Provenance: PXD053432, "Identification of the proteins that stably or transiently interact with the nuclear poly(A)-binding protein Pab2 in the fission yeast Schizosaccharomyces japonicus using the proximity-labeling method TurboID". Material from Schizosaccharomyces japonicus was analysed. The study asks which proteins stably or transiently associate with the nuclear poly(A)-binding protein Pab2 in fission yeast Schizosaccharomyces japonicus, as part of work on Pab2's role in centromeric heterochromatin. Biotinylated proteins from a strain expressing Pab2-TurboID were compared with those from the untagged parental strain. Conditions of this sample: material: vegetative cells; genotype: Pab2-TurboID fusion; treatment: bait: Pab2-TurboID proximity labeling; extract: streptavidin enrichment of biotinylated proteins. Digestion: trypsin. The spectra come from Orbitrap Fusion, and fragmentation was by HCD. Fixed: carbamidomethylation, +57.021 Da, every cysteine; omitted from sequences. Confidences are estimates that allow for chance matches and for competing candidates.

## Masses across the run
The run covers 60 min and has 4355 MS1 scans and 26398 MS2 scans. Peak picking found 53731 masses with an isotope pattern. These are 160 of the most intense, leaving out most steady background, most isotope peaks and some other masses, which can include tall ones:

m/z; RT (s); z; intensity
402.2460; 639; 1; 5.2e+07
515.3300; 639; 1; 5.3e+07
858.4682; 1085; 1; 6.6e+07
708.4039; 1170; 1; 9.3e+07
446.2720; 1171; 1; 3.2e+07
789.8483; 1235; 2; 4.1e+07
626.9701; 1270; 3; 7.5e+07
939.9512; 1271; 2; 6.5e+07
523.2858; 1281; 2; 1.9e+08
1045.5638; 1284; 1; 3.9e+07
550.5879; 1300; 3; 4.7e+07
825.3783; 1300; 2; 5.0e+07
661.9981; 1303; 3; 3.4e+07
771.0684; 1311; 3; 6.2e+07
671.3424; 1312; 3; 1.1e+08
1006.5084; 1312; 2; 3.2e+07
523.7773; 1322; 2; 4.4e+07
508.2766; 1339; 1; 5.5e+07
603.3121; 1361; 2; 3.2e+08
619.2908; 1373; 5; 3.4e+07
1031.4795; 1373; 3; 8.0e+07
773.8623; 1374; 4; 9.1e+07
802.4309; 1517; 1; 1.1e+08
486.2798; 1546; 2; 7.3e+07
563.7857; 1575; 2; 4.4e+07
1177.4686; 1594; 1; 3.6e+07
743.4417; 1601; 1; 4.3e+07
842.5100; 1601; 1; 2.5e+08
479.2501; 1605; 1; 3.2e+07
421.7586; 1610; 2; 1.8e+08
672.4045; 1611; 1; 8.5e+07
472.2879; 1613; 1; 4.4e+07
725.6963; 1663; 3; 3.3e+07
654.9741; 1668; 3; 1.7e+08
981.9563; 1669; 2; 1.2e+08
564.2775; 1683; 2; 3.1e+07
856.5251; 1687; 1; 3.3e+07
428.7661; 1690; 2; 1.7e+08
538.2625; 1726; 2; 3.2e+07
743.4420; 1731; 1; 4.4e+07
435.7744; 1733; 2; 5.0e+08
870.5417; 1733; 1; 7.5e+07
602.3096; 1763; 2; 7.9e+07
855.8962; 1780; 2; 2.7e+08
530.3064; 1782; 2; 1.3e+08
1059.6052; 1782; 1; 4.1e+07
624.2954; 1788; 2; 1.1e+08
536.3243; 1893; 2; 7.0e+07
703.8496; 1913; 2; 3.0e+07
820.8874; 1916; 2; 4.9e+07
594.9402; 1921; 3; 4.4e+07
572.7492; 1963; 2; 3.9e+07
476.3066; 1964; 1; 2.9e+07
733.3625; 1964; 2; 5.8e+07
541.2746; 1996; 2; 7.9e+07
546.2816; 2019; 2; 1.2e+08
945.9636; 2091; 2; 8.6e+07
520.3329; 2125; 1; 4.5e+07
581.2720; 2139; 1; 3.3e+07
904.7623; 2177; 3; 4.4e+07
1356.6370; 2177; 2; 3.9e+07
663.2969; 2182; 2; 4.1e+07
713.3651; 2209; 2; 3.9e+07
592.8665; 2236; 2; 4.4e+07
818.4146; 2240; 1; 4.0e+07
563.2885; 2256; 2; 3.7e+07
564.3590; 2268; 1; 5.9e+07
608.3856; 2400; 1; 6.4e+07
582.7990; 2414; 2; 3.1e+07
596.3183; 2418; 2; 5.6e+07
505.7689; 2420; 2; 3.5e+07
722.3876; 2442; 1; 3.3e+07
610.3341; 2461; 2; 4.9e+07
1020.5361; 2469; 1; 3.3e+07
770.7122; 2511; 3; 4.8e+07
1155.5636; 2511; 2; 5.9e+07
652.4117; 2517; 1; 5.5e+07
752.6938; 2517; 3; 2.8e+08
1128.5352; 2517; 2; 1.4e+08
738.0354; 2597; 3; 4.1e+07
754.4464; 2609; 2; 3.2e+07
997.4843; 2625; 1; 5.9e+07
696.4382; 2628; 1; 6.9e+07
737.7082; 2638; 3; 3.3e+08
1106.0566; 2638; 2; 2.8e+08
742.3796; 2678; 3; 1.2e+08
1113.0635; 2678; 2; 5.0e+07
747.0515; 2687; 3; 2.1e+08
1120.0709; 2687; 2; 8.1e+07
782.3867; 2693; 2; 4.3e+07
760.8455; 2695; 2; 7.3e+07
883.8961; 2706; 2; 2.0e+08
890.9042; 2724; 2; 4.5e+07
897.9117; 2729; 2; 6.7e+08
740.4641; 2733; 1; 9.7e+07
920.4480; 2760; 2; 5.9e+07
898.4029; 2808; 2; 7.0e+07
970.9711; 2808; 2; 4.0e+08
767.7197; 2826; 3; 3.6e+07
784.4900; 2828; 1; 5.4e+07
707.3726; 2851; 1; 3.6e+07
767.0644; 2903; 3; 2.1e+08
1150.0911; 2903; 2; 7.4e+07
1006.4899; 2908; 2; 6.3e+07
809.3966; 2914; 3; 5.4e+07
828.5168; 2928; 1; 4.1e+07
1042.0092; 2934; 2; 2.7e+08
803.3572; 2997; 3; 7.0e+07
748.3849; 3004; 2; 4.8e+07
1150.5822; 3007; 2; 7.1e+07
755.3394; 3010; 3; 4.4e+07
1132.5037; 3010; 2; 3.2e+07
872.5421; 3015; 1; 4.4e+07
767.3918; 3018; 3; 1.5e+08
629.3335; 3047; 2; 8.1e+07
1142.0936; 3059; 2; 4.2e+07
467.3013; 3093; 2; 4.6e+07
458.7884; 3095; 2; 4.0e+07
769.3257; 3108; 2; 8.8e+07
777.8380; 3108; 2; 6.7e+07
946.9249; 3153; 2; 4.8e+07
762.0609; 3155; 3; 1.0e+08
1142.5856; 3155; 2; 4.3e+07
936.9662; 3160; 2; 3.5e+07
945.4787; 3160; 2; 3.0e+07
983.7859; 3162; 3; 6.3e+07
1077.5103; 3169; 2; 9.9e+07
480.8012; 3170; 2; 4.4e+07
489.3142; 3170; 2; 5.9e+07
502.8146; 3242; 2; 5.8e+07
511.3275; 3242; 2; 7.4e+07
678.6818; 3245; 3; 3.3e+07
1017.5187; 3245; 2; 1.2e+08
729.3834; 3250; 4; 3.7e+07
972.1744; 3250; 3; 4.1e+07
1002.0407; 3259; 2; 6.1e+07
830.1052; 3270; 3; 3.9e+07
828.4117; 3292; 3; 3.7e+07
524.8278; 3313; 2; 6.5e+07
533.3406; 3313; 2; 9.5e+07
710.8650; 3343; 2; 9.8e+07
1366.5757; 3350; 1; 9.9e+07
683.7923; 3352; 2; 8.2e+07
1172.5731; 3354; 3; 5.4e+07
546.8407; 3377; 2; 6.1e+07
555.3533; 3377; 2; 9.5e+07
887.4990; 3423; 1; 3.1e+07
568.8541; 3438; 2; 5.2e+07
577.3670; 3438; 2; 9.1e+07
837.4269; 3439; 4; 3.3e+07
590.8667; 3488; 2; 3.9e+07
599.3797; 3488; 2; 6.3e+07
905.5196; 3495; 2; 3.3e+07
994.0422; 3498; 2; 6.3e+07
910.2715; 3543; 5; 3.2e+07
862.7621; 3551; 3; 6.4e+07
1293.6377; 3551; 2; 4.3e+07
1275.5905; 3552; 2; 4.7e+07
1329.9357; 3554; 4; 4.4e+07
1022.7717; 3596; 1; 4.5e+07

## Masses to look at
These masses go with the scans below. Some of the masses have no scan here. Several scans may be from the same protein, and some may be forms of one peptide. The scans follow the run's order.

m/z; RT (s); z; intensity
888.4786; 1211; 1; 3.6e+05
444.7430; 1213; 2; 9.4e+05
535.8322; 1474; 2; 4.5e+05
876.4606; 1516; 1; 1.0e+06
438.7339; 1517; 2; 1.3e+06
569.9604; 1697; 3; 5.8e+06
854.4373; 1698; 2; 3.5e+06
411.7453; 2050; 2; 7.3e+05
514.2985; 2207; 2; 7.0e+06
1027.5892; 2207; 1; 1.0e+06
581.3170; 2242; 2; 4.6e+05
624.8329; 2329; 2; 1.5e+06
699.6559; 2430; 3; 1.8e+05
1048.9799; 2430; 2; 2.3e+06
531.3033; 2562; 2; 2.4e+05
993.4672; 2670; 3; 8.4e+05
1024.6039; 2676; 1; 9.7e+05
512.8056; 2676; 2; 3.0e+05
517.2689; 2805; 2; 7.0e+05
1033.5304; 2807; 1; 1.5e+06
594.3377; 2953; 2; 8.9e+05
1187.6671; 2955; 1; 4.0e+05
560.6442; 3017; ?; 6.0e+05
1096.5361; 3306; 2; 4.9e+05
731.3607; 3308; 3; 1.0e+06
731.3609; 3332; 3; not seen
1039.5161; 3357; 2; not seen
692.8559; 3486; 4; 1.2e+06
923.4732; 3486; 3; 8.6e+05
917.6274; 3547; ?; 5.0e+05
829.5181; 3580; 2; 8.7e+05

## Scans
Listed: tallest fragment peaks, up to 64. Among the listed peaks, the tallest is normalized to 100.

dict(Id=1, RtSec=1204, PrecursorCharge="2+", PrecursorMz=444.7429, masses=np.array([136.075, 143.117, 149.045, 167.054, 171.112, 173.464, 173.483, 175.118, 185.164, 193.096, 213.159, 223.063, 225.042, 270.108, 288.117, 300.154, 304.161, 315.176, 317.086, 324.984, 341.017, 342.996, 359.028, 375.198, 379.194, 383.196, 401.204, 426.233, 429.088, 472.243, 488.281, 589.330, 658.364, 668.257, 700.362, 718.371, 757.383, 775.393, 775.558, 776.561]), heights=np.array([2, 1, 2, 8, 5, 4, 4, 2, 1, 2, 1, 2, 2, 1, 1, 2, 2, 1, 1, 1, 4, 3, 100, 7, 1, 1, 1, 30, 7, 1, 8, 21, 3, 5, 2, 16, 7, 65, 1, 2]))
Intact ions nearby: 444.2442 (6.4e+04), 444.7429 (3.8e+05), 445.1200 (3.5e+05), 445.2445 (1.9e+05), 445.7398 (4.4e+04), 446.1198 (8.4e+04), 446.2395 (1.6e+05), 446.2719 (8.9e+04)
Proposed peptides:
1. IGETLAER 0.99
From: Triosephosphate isomerase (tpi1, B6K664)
Annotated peaks:
- 143.117: a2
- 171.112: b2
- 175.118: y1
- 270.108: int GET-H2O
- 288.117: int GET
- 300.154: b3
- 304.161: y2
- 375.198: y3
- 379.194: y7-H2O++
- 383.196: b4-H2O
- 401.204: b4
- 488.281: y4
- 589.330: y5
- 700.362: y6-H2O
- 718.371: y6
- 757.383: y7-H2O
- 775.393: y7

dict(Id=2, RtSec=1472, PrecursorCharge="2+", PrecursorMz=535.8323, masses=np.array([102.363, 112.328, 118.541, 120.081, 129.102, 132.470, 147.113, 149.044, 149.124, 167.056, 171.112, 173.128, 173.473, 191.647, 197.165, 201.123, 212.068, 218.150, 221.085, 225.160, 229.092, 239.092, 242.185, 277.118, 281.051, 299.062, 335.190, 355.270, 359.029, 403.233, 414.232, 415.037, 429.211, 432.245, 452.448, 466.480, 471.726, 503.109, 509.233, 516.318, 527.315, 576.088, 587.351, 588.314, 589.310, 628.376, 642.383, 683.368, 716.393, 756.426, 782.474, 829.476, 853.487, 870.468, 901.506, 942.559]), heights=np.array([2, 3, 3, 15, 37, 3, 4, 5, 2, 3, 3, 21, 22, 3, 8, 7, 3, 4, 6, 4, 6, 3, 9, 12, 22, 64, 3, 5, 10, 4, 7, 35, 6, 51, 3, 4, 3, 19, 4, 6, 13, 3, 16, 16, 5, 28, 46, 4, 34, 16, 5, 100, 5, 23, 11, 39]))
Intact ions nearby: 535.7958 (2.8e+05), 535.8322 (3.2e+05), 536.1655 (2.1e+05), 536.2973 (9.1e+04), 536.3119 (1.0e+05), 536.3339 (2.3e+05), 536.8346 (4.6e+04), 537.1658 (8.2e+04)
Proposed peptides:
1. KIIEALNAAK 0.99
From: Triosephosphate isomerase (tpi1, B6K664)
Annotated peaks:
- 129.102: y1-H2O
- 147.113: y1
- 201.123: y2-NH3
- 218.150: y2
- 225.160: b2-NH3
- 242.185: b2
- 355.270: b3
- 403.233: y4
- 516.318: y5
- 527.315: parent-NH3++
- 587.351: y6
- 716.393: y7
- 782.474: b7
- 829.476: y8
- 942.559: y9

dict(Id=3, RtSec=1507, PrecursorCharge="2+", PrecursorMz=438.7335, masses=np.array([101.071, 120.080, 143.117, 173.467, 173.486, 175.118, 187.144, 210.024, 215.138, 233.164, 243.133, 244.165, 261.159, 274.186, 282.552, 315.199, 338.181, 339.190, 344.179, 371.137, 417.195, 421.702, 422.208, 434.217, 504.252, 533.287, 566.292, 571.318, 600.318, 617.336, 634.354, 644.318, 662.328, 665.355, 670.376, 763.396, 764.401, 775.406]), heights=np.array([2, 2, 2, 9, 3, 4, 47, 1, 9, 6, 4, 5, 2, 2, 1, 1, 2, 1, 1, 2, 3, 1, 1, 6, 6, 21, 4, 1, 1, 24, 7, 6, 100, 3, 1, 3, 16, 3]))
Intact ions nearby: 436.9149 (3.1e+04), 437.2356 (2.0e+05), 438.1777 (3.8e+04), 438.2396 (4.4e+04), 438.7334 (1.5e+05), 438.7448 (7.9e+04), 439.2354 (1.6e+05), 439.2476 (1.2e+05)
Proposed peptides:
1. TIEVCVR 0.99
From: Triosephosphate isomerase (tpi1, B6K664)
Annotated peaks:
- 175.118: y1
- 187.144: a2
- 215.138: b2
- 243.133: int IE
- 274.186: y2
- 344.179: b3
- 417.195: y3-NH3
- 434.217: y3
- 533.287: y4
- 644.318: y5-H2O
- 662.328: y5
- 775.406: y6

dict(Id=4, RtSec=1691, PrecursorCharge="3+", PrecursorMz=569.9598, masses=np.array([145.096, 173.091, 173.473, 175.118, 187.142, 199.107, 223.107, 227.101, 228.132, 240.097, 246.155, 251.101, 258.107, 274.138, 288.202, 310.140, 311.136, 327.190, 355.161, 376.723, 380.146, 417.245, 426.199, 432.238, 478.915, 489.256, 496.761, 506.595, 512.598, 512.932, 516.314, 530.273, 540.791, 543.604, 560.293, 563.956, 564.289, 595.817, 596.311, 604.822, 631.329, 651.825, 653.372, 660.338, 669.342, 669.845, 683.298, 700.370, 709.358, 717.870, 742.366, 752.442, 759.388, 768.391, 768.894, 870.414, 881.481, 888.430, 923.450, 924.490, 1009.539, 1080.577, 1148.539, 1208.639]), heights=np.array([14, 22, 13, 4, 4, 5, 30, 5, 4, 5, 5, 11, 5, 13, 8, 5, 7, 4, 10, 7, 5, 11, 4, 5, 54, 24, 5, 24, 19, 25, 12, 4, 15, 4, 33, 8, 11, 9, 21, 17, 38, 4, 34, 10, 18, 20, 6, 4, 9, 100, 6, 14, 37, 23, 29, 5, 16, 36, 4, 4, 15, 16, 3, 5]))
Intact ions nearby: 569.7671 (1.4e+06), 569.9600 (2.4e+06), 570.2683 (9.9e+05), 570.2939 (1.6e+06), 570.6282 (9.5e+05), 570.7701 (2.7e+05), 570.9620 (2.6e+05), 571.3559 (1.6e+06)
Proposed peptides:
1. TATPEQAQEVHVEIR 0.99
From: Triosephosphate isomerase (tpi1, B6K664)
Annotated peaks:
- 145.096: a2
- 173.091: b2
- 175.118: y1
- 199.107: int TP
- 227.101: int PE
- 240.097: int EQ-H2O
- 258.107: int EQ
- 274.138: b3
- 288.202: y2
- 327.190: y5++
- 355.161: int PEQ
- 376.723: y6++
- 417.245: y3
- 426.199: int PEQA
- 432.238: y7-H2O++
- 478.915: y12+++
- 496.761: y8-NH3++
- 512.598: y13+++
- 512.932: y13+++ isotope
- 516.314: y4
- 540.791: y9++
- 563.956: parent-H2O+++
- 564.289: parent-NH3+++
- 595.817: y10-H2O++
- 596.311: y10-NH3++
- 604.822: y10++
- 653.372: y5
- 660.338: y11-H2O++
- 669.342: y11++
- 669.845: y11++ isotope
- 683.298: int PEQAQE
- 709.358: y12-NH3++
- 717.870: y12++
- 752.442: y6
- 759.388: y13-H2O++
- 768.391: y13++
- 768.894: y13++ isotope
- 881.481: y7
- 1009.539: y8
- 1080.577: y9
- 1208.639: y10

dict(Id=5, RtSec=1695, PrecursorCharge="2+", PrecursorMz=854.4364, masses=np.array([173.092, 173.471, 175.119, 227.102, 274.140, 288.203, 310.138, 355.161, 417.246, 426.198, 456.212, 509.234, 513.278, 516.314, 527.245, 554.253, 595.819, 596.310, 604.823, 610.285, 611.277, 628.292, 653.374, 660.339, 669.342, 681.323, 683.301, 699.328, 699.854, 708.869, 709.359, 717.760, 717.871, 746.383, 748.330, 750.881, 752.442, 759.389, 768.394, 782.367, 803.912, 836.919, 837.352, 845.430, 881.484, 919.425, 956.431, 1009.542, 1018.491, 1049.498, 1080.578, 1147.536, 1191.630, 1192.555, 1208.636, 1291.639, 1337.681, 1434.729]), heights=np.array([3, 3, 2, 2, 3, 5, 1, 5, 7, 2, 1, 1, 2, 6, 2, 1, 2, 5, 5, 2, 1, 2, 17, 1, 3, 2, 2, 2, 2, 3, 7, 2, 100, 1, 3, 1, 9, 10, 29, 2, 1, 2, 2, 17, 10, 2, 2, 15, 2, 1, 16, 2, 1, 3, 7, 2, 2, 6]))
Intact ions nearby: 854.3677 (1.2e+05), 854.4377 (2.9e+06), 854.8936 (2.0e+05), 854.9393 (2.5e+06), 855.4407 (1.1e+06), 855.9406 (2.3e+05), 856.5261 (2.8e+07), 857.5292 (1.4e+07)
The same neutral mass as scan 4, in a different charge state and at about the same time. Recurring here: scan 4's y7, y8, y9, y10, y10++, y11++, y12++ and y13++.
Proposed peptides:
1. TATPEQAQEVHVEIR 0.99
From: Triosephosphate isomerase (tpi1, B6K664)
Annotated peaks:
- 173.092: b2
- 175.119: y1
- 227.102: int PE
- 274.140: b3
- 288.203: y2
- 355.161: int PEQ
- 417.246: y3
- 426.198: int PEQA
- 456.212: int TPEQ
- 516.314: y4
- 554.253: int PEQAQ
- 595.819: y10-H2O++
- 596.310: y10-NH3++
- 604.823: y10++
- 610.285: b6-H2O
- 628.292: b6
- 653.374: y5
- 660.339: y11-H2O++
- 669.342: y11++
- 681.323: b7-H2O
- 683.301: int PEQAQE
- 699.328: b7
- 708.869: y12-H2O++
- 709.359: y12-NH3++
- 717.871: y12++
- 752.442: y6
- 759.389: y13-H2O++
- 768.394: y13++
- 803.912: y14++
- 845.430: parent-H2O++
- 881.484: y7
- 956.431: b9
- 1009.542: y8
- 1080.578: y9
- 1192.555: b11
- 1208.636: y10
- 1291.639: b12
- 1337.681: y11
- 1434.729: y12

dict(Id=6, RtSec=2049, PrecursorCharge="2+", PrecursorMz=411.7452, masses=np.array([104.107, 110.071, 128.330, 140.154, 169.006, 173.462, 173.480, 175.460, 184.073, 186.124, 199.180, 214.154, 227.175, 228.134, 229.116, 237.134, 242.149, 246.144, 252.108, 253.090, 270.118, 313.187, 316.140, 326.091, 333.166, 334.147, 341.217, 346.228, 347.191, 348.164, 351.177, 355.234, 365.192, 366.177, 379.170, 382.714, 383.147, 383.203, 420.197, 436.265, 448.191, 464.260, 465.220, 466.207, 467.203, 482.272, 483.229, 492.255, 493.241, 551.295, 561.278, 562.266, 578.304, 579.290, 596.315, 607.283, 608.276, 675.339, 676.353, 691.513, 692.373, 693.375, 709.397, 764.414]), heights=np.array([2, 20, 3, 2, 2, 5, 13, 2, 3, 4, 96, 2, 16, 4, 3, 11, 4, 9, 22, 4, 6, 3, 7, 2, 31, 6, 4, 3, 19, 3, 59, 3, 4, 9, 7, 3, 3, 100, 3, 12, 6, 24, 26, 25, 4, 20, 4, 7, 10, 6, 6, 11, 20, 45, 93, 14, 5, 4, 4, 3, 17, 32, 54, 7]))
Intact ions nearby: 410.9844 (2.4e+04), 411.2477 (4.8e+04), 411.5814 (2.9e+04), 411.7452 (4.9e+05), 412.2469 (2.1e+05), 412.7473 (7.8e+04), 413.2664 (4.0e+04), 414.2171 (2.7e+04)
Proposed peptides:
1. IINVHNL 0.99
From: Triosephosphate isomerase (tpi1, B6K664)
Annotated peaks:
- 110.071: H immonium
- 199.180: a2
- 227.175: b2
- 228.134: y2-H2O
- 229.116: y2-NH3
- 237.134: int VH
- 246.144: y2
- 252.108: int HN
- 341.217: b3
- 351.177: int NVH
- 365.192: y3-H2O
- 366.177: y3-NH3
- 383.203: y3
- 464.260: y4-H2O
- 465.220: int NVHN
- 482.272: y4
- 579.290: y5-NH3
- 596.315: y5
- 692.373: y6-NH3
- 709.397: y6

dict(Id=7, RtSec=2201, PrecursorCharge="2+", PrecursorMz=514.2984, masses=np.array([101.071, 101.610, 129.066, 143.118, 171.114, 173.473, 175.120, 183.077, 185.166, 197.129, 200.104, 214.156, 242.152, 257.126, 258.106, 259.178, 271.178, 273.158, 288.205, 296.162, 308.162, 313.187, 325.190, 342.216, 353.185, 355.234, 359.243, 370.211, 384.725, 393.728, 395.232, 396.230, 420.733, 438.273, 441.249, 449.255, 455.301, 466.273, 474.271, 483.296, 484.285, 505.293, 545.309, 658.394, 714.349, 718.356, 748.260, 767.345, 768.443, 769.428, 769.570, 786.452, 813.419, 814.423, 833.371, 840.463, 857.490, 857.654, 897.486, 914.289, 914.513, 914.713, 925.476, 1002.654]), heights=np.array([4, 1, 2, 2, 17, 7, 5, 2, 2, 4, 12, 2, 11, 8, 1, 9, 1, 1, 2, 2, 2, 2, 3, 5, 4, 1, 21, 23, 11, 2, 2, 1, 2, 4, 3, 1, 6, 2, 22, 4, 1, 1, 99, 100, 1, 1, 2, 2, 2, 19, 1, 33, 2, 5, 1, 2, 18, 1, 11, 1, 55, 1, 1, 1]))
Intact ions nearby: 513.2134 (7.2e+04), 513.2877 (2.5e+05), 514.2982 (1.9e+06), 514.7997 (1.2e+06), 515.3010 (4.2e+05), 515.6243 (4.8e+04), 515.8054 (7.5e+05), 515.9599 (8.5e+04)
Proposed peptides:
1. LGAQIADALR 0.99
From: Triosephosphate isomerase (tpi1, B6K664)
Annotated peaks:
- 101.071: Q immonium
- 129.066: int GA
- 143.118: a2
- 171.114: b2
- 175.120: y1
- 200.104: int AQ
- 214.156: a3
- 242.152: b3
- 257.126: int GAQ
- 271.178: y2-NH3
- 273.158: y5++
- 288.205: y2
- 313.187: int AQI
- 342.216: y3-NH3
- 353.185: b4-NH3
- 359.243: y3
- 370.211: b4
- 384.725: y7-H2O++
- 393.728: y7++
- 420.733: y8-NH3++
- 455.301: a5
- 466.273: b5-NH3
- 474.271: y4
- 483.296: b5
- 505.293: parent-H2O++
- 545.309: y5
- 658.394: y6
- 768.443: y7-H2O
- 769.428: y7-NH3
- 786.452: y7
- 840.463: y8-NH3
- 857.490: y8
- 897.486: y9-NH3
- 914.513: y9

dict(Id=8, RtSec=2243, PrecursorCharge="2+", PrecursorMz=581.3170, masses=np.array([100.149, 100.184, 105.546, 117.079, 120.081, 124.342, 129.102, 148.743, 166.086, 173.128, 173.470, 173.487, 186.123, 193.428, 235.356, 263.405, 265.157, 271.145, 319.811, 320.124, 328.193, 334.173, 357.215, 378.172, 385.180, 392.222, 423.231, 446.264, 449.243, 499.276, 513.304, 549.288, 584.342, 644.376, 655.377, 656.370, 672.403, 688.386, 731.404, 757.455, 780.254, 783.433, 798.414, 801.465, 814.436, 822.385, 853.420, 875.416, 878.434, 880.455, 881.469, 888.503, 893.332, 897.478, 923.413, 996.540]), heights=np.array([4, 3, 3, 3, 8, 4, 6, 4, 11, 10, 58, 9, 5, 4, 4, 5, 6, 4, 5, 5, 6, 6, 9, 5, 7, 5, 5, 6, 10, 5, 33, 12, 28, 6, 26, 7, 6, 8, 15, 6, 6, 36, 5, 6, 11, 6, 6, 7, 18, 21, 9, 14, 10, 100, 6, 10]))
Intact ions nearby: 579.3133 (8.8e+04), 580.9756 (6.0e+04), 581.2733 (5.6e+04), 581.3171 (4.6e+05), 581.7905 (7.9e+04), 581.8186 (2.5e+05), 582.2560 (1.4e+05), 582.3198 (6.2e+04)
Proposed peptides:
1. KDIGVAAQNVF 0.99
From: Triosephosphate isomerase (tpi1, B6K664)
Annotated peaks:
- 120.081: F immonium
- 166.086: y1
- 265.157: y2
- 328.193: b7++
- 357.215: b3
- 385.180: int AAQN
- 392.222: b8++
- 449.243: b9++
- 513.304: b5
- 584.342: b6
- 655.377: b7
- 783.433: b8
- 880.455: b9-NH3
- 897.478: b9
- 996.540: b10

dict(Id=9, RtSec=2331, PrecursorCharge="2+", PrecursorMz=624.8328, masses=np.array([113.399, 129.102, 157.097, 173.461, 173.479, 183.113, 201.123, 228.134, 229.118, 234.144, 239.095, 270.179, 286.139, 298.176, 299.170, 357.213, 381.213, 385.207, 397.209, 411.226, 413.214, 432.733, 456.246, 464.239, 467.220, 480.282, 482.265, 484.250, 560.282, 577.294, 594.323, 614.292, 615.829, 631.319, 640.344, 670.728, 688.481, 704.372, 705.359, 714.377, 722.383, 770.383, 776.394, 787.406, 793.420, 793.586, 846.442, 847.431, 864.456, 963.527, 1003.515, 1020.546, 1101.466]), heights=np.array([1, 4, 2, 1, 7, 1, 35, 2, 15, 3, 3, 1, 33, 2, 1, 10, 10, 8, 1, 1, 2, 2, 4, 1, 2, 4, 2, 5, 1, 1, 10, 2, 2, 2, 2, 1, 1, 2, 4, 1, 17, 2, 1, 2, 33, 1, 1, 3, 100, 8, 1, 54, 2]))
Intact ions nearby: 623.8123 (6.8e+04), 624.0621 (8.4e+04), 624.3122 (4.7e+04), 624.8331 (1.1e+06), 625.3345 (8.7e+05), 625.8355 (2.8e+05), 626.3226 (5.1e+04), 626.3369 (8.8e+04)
Proposed peptides:
1. DIGVAAQNVFSK 0.99
From: Triosephosphate isomerase (tpi1, B6K664)
Annotated peaks:
- 129.102: y1-H2O
- 157.097: int GV
- 201.123: a2
- 228.134: int GVA
- 229.118: b2
- 234.144: y2
- 270.179: int IGV
- 286.139: b3
- 299.170: int GVAA
- 357.213: a4
- 381.213: y3
- 385.207: b4
- 397.209: y7++
- 413.214: int AQNV
- 432.733: y8++
- 456.246: b5
- 480.282: y4
- 482.265: y9++
- 577.294: y5-NH3
- 594.323: y5
- 615.829: parent-H2O++
- 704.372: y6-H2O
- 705.359: y6-NH3
- 722.383: y6
- 776.394: y7-NH3
- 793.420: y7
- 846.442: y8-H2O
- 847.431: y8-NH3
- 864.456: y8
- 963.527: y9
- 1003.515: y10-NH3
- 1020.546: y10

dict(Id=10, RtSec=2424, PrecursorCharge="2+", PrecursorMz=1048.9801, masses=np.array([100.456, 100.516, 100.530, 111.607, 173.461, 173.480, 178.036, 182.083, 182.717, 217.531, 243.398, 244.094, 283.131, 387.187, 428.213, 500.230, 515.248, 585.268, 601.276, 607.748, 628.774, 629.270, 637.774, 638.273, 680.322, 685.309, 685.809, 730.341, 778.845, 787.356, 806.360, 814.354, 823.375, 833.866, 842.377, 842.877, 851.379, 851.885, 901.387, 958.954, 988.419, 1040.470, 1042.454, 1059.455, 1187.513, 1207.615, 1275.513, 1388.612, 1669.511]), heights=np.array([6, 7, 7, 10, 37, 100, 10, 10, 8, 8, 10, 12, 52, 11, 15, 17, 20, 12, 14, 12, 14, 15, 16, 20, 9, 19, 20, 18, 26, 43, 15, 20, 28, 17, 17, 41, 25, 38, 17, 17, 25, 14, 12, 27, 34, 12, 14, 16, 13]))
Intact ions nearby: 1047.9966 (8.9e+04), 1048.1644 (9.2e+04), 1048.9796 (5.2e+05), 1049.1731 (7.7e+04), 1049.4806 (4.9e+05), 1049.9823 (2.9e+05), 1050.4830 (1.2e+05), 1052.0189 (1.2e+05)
Proposed peptides:
1. AHGAYTGENSAQSLADAGITY 0.99
From: Triosephosphate isomerase (tpi1, B6K664)
Annotated peaks:
- 182.083: y1
- 244.094: int EN
- 283.131: y2
- 387.187: int SLAD
- 500.230: b5
- 601.276: b6
- 628.774: b13-H2O++
- 629.270: b13-NH3++
- 637.774: b13++
- 638.273: b13++ isotope
- 685.309: b14-H2O++
- 685.809: b14-NH3++
- 778.845: b16-NH3++
- 787.356: b16++
- 814.354: b17-NH3++
- 842.377: b18-H2O++
- 842.877: b18-NH3++
- 851.379: b18++
- 851.885: b18++ isotope
- 901.387: b9
- 988.419: b10
- 1040.470: parent-NH3++
- 1059.455: b11
- 1187.513: b12

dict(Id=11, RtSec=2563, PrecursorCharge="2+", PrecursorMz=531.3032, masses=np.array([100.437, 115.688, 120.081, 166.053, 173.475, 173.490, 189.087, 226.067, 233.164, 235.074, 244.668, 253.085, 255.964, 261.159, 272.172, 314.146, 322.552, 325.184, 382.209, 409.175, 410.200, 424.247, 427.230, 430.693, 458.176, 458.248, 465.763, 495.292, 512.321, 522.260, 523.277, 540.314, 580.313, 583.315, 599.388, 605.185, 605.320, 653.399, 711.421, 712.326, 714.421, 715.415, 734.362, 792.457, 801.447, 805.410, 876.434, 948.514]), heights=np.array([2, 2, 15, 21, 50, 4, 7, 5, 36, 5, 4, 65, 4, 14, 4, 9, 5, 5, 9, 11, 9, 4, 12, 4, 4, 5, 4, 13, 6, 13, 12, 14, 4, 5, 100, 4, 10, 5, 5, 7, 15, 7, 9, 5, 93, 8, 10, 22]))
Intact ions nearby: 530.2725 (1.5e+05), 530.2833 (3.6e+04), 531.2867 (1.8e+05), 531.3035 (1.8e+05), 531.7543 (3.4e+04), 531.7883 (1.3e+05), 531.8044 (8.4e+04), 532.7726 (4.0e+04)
Proposed peptides:
1. LFSDPTLLR 0.85
2. something else 0.15
From: Phosphoribosyl-AMP cyclohydrolase/phosphoribosyl-ATP pyrophosphohydrolase His7 (his7, B6K2D2)
Annotated peaks:
- 120.081: F immonium
- 233.164: a2
- 261.159: b2
- 599.388: y5
- 714.421: y6
- 801.447: y7
- 948.514: y8
Probable co-eluting peptide: DAAAEFWPR, charge 2, m/z 531.75; its peaks: y2 272.172, y3 458.248, y4 605.320, y5 734.362, y7 876.434

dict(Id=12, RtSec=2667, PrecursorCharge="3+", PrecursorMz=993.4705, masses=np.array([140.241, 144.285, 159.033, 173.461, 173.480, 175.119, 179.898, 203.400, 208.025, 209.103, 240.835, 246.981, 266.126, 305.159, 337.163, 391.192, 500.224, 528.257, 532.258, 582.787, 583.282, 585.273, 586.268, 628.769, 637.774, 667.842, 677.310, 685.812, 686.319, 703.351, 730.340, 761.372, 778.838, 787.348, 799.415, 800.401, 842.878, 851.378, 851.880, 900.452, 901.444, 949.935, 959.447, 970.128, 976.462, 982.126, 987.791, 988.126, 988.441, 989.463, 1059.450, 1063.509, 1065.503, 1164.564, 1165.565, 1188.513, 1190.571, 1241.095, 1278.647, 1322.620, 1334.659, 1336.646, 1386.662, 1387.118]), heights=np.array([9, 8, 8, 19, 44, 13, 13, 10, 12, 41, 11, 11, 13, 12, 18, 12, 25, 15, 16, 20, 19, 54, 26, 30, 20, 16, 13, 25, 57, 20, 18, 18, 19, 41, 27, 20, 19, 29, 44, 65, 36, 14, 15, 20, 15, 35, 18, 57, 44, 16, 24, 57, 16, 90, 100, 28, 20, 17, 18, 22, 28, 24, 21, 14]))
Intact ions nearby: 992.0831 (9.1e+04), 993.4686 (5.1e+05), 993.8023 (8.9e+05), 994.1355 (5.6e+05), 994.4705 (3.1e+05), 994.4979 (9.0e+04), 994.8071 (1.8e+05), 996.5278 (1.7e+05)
Compared with scan 10, the neutral mass is about 881.44 Da heavier. The peaks in common include that scan's b5, b11, b13++ and b18++. Shifted by that mass: that scan's y1 to 1063.509 (y9 here), y2 to 1164.564 (y10 here).
Proposed peptides:
1. AHGAYTGENSAQSLADAGITYTLTGHSER 0.99
From: Triosephosphate isomerase (tpi1, B6K664)
Annotated peaks:
- 175.119: y1
- 209.103: b2
- 266.126: b3
- 337.163: b4
- 391.192: y3
- 500.224: b5
- 528.257: y4
- 532.258: y9++
- 582.787: y10++
- 585.273: y5
- 628.769: b13-H2O++
- 637.774: b13++
- 667.842: y12++
- 685.812: b14-NH3++
- 686.319: y6
- 703.351: y13++
- 778.838: b16-NH3++
- 787.348: b8
- 799.415: y7
- 842.878: b18-NH3++
- 851.378: b18++
- 851.880: b18++ isotope
- 900.452: y8
- 949.935: b20-NH3++
- 987.791: parent-NH3+++
- 988.126: parent-NH3+++ isotope
- 1059.450: b11
- 1063.509: y9
- 1164.564: y10
- 1165.565: y10 isotope
- 1334.659: y12

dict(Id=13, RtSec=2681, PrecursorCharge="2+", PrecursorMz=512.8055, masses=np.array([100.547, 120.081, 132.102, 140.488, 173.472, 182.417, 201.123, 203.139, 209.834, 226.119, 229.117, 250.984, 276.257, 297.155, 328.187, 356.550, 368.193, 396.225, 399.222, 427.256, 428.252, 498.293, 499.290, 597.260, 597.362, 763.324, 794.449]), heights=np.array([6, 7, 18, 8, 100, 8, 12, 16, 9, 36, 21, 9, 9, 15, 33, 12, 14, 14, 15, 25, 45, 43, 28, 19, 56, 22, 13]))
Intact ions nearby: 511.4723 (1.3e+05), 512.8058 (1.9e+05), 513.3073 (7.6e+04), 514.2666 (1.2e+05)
Proposed peptides:
1. VEVVVAPQAL 0.99
From: Triosephosphate isomerase (tpi1, B6K664)
Annotated peaks:
- 132.102: y1
- 201.123: a2
- 203.139: y2
- 226.119: int PQ
- 229.117: b2
- 297.155: int APQ
- 328.187: b3
- 368.193: int APQA
- 396.225: int VAPQ
- 427.256: b4
- 428.252: y4
- 499.290: y5
- 597.362: b6

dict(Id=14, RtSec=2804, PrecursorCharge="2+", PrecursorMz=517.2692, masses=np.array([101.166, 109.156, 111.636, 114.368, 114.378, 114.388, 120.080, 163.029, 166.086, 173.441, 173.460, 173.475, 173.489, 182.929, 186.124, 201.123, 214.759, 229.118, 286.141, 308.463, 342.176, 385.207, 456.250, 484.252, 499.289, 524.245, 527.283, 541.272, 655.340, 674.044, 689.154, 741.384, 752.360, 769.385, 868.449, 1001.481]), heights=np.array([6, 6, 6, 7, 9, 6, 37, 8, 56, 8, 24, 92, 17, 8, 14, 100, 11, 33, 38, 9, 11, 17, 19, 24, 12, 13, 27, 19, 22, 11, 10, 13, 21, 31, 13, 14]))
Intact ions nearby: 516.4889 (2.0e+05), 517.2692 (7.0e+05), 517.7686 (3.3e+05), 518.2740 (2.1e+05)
Compared with scan 8, this peptide measures about 128.10 Da lighter. Shared peaks include scan 8's y1. Moved by the same mass: scan 8's b3 to 229.118 (b2 here), b5 to 385.207 (b4 here), b6 to 456.250 (b5 here), b7 to 527.283 (b6 here), b8 to 655.340 (b7 here).
Proposed peptides:
1. DIGVAAQNVF 0.99
From: Triosephosphate isomerase (tpi1, B6K664)
Annotated peaks:
- 120.080: F immonium
- 166.086: y1
- 201.123: a2
- 229.118: b2
- 286.141: b3
- 342.176: int QNV
- 385.207: b4
- 456.250: b5
- 499.289: a6
- 527.283: b6
- 655.340: b7
- 741.384: a8
- 752.360: b8-NH3
- 769.385: b8
- 868.449: b9

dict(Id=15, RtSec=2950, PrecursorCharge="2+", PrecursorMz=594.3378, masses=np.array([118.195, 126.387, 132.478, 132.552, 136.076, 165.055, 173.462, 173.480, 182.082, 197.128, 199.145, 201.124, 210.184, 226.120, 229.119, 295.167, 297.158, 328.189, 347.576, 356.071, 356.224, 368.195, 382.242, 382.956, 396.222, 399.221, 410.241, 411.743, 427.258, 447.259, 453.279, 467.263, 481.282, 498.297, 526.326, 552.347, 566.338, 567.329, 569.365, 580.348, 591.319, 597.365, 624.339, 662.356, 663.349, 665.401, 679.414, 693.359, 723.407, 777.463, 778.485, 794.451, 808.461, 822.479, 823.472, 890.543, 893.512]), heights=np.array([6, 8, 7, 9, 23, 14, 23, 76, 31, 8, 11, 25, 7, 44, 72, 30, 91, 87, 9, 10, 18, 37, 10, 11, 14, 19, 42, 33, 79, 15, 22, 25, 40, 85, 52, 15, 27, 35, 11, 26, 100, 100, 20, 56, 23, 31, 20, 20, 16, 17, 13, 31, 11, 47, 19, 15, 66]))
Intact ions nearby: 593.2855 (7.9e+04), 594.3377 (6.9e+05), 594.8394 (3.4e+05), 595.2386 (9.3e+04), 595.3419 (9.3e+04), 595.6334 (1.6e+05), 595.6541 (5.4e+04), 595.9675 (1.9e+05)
Compared with scan 13, this peptide measures about 163.06 Da heavier. The peaks in common include that scan's b2, b3, b4 and b6. Shifted by that mass: that scan's y1 to 295.167 (y2 here), y4 to 591.319 (y5 here), y5 to 662.356 (y6 here).
Proposed peptides:
1. VEVVVAPQALY 0.99
From: Triosephosphate isomerase (tpi1, B6K664)
Annotated peaks:
- 136.076: Y immonium
- 182.082: y1
- 199.145: int VV
- 201.124: a2
- 226.120: int PQ
- 229.119: b2
- 295.167: y2
- 297.158: int APQ
- 328.189: b3
- 368.195: int APQA
- 410.241: int PQAL
- 427.258: b4
- 526.326: b5
- 569.365: a6
- 591.319: y5
- 597.365: b6
- 662.356: y6
- 822.479: b8
- 893.512: b9

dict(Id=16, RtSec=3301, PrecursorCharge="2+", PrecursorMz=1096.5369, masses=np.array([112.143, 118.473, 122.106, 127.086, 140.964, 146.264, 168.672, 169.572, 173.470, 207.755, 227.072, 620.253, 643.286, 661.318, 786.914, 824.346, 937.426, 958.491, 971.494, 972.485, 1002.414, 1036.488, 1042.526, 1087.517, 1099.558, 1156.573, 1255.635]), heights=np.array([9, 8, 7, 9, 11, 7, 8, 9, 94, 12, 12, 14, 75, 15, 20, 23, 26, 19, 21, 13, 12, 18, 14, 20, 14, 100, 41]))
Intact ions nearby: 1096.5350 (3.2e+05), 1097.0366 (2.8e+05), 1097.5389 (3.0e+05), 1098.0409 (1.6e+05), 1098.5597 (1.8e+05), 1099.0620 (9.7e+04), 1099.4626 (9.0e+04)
Proposed peptides:
1. FEDIDGFLVGGASLKPEFHN 0.90
From: Triosephosphate isomerase (tpi1, B6K664)
Annotated peaks:
- 620.253: b5
- 643.286: y5
- 786.914: y15++
- 824.346: b7
- 937.426: b8
- 958.491: y18++
- 971.494: y8
- 1036.488: b9
- 1042.526: y9
- 1087.517: parent-H2O++
- 1099.558: y10
- 1156.573: y11
- 1255.635: y12

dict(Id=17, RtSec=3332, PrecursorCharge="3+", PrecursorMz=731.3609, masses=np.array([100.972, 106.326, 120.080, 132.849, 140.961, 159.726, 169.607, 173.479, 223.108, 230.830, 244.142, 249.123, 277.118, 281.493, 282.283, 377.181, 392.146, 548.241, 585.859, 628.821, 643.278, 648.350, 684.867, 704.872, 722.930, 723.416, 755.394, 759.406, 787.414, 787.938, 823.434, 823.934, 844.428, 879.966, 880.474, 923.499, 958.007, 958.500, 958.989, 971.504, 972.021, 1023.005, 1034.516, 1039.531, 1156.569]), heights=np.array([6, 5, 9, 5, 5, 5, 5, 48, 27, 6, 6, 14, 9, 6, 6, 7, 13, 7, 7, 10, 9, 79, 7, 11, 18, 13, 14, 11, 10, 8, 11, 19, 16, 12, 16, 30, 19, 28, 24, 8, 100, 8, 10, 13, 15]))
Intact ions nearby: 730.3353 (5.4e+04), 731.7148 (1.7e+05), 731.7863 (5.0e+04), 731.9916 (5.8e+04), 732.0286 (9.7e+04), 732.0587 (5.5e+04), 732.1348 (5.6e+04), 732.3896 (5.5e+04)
Same neutral mass as scan 16, at another charge. Shared peaks include scan 16's y5, y8, y11 and y18++.
Proposed peptides:
1. FEDIDGFLVGGASLKPEFHN 0.90
From: Triosephosphate isomerase (tpi1, B6K664)
Annotated peaks:
- 120.080: F immonium
- 249.123: a2
- 277.118: b2
- 377.181: y6-H2O++
- 392.146: b3
- 643.278: y5
- 684.867: y13++
- 823.934: b16++
- 844.428: y16++
- 958.500: y18++
- 971.504: y8
- 1023.005: y19++
- 1156.569: y11

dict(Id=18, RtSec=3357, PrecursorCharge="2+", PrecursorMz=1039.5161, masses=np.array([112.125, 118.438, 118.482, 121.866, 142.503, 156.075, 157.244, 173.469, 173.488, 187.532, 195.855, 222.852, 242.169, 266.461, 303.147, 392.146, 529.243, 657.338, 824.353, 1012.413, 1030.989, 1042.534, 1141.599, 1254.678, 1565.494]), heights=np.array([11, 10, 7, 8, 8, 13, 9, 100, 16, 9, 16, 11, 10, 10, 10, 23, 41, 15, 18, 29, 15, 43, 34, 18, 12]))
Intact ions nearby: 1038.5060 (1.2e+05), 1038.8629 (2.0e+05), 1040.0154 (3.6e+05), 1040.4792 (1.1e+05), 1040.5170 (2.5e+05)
Against scan 16, this peptide measures about 114.04 Da lighter. Recurring here: that scan's b7. Shifted by that mass: scan 16's y5 to 529.243 (y4 here), y11 to 1042.534 (y10 here), y12 to 1141.599 (y11 here).
Proposed peptides:
1. FEDIDGFLVGGASLKPEFH 0.90
From: Triosephosphate isomerase (tpi1, B6K664)
Annotated peaks:
- 156.075: y1
- 303.147: y2
- 392.146: b3
- 529.243: y4
- 657.338: y5
- 824.353: b7
- 1042.534: y10
- 1141.599: y11
- 1254.678: y12

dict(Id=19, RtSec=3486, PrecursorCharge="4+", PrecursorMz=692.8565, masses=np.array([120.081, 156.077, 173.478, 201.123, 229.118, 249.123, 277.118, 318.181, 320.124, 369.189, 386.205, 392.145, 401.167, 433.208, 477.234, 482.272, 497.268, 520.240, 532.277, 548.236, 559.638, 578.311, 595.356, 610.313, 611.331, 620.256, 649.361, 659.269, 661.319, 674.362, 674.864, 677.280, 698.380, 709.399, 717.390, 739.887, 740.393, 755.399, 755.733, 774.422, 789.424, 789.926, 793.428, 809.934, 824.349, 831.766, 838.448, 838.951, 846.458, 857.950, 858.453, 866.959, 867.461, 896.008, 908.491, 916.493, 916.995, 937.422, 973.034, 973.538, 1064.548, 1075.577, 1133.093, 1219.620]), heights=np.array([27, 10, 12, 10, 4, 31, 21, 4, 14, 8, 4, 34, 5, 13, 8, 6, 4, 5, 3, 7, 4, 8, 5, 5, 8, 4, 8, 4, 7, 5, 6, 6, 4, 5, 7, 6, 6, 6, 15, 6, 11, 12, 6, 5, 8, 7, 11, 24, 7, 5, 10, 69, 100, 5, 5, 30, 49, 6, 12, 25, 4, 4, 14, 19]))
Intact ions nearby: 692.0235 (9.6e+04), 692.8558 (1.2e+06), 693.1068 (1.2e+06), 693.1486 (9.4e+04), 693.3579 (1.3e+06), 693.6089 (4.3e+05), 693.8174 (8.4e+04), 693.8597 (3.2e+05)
Against scan 17, this peptide measures about 576.34 Da heavier. Recurring here: scan 17's b2 and b3. Moved by the same mass, divided by the ion's charge: that scan's y5 to 1219.620 (y10 here), y13++ to 973.034 (y18++ here).
Proposed peptides:
1. FEDIDGFLVGGASLKPEFHNIINVH 0.99
From: Triosephosphate isomerase (tpi1, B6K664)
Annotated peaks:
- 120.081: F immonium
- 156.077: y1
- 201.123: int SL
- 229.118: int DI
- 249.123: a2
- 277.118: b2
- 318.181: int GFL
- 320.124: int DGF
- 369.189: y3
- 392.145: b3
- 401.167: int DIDG
- 433.208: int IDGF
- 482.272: y4
- 497.268: y8++
- 578.311: y16+++
- 595.356: y5
- 610.313: y10++
- 611.331: y17+++
- 620.256: b5
- 659.269: b6-H2O
- 674.362: y11++
- 674.864: y11++ isotope
- 677.280: b6
- 709.399: y6
- 755.399: y21+++
- 755.733: y21+++ isotope
- 774.422: y13++
- 809.934: y14++
- 824.349: b7
- 838.448: y15++
- 846.458: y7
- 857.950: y16-H2O++
- 858.453: y16-NH3++
- 866.959: y16++
- 867.461: y16++ isotope
- 916.493: y17++
- 916.995: y17++ isotope
- 937.422: b8
- 973.034: y18++
- 973.538: y18++ isotope
- 1219.620: y10

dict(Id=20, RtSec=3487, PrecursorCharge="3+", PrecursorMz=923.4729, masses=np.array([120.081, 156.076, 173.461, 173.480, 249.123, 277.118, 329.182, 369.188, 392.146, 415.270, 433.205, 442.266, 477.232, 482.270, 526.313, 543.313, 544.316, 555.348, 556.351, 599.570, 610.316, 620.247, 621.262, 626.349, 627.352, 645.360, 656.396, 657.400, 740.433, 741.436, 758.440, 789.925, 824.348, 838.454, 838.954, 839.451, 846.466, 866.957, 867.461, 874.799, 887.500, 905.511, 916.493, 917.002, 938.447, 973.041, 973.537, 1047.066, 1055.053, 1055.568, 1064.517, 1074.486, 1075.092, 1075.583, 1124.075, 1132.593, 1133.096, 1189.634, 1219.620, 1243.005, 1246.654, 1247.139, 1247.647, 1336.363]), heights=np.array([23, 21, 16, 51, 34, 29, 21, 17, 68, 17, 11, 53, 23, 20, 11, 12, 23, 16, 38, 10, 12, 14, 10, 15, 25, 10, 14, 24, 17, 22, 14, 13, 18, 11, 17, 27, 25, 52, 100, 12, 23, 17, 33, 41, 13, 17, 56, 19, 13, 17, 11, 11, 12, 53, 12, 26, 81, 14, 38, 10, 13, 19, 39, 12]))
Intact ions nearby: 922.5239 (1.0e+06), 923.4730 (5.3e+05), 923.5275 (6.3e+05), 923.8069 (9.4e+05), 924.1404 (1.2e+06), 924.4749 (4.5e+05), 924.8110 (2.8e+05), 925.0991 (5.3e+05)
The same neutral mass as scan 19, in a different charge state and at about the same time. Recurring here: scan 19's y4, y7, y10, y10++, y15++, y16++, y17++ and y18++.
Proposed peptides:
1. FEDIDGFLVGGASLKPEFHNIINVH 0.99
From: Triosephosphate isomerase (tpi1, B6K664)
Annotated peaks:
- 120.081: F immonium
- 156.076: y1
- 249.123: a2
- 277.118: b2
- 329.182: int GASL
- 369.188: y3
- 392.146: b3
- 433.205: int IDGF
- 482.270: y4
- 610.316: y10++
- 620.247: b5
- 824.348: b7
- 838.454: y15++
- 838.954: y15++ isotope
- 839.451: y15++ 2nd isotope
- 846.466: y7
- 866.957: y16++
- 867.461: y16++ isotope
- 916.493: y17++
- 917.002: y17++ isotope
- 973.041: y18++
- 1075.092: y20++
- 1124.075: y21-NH3++
- 1132.593: y21++
- 1219.620: y10
- 1246.654: y23++

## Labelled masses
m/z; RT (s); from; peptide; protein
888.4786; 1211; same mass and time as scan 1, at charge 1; IGETLAER; tpi1
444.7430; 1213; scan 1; IGETLAER; tpi1
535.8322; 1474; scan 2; KIIEALNAAK; tpi1
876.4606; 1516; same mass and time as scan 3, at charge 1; TIEVCVR; tpi1
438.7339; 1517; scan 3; TIEVCVR; tpi1
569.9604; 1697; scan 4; TATPEQAQEVHVEIR; tpi1
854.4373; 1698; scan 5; TATPEQAQEVHVEIR; tpi1
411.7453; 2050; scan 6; IINVHNL; tpi1
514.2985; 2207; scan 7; LGAQIADALR; tpi1
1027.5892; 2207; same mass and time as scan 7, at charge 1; LGAQIADALR; tpi1
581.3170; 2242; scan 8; KDIGVAAQNVF; tpi1
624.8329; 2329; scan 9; DIGVAAQNVFSK; tpi1
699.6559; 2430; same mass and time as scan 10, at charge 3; AHGAYTGENSAQSLADAGITY; tpi1
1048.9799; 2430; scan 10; AHGAYTGENSAQSLADAGITY; tpi1
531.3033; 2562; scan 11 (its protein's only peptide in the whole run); LFSDPTLLR; his7 (rests on one peptide)
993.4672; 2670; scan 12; AHGAYTGENSAQSLADAGITYTLTGHSER; tpi1
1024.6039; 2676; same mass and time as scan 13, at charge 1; VEVVVAPQAL; tpi1
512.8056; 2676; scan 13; VEVVVAPQAL; tpi1
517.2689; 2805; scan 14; DIGVAAQNVF; tpi1
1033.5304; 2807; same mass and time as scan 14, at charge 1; DIGVAAQNVF; tpi1
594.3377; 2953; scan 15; VEVVVAPQALY; tpi1
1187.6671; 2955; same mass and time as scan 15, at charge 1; VEVVVAPQALY; tpi1
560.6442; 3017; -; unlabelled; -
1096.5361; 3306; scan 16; FEDIDGFLVGGASLKPEFHN; tpi1
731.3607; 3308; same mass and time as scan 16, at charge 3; FEDIDGFLVGGASLKPEFHN; tpi1
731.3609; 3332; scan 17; FEDIDGFLVGGASLKPEFHN; tpi1
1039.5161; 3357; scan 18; FEDIDGFLVGGASLKPEFH; tpi1
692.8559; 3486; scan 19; FEDIDGFLVGGASLKPEFHNIINVH; tpi1
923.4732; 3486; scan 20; FEDIDGFLVGGASLKPEFHNIINVH; tpi1
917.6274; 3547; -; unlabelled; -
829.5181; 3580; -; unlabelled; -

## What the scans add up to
- Scans 1, 2, 3, 4, 5, 6, 7, 8, 9, 10, 12, 13, 14, 15, 16, 17, 18, 19 and 20: 16 peptides of Triosephosphate isomerase (tpi1, B6K664). These scans cover residues 22-31, 37-47, 57-98, 127-134, 139-145, 175-189, 196-205 and 223-249 of its 249 residues.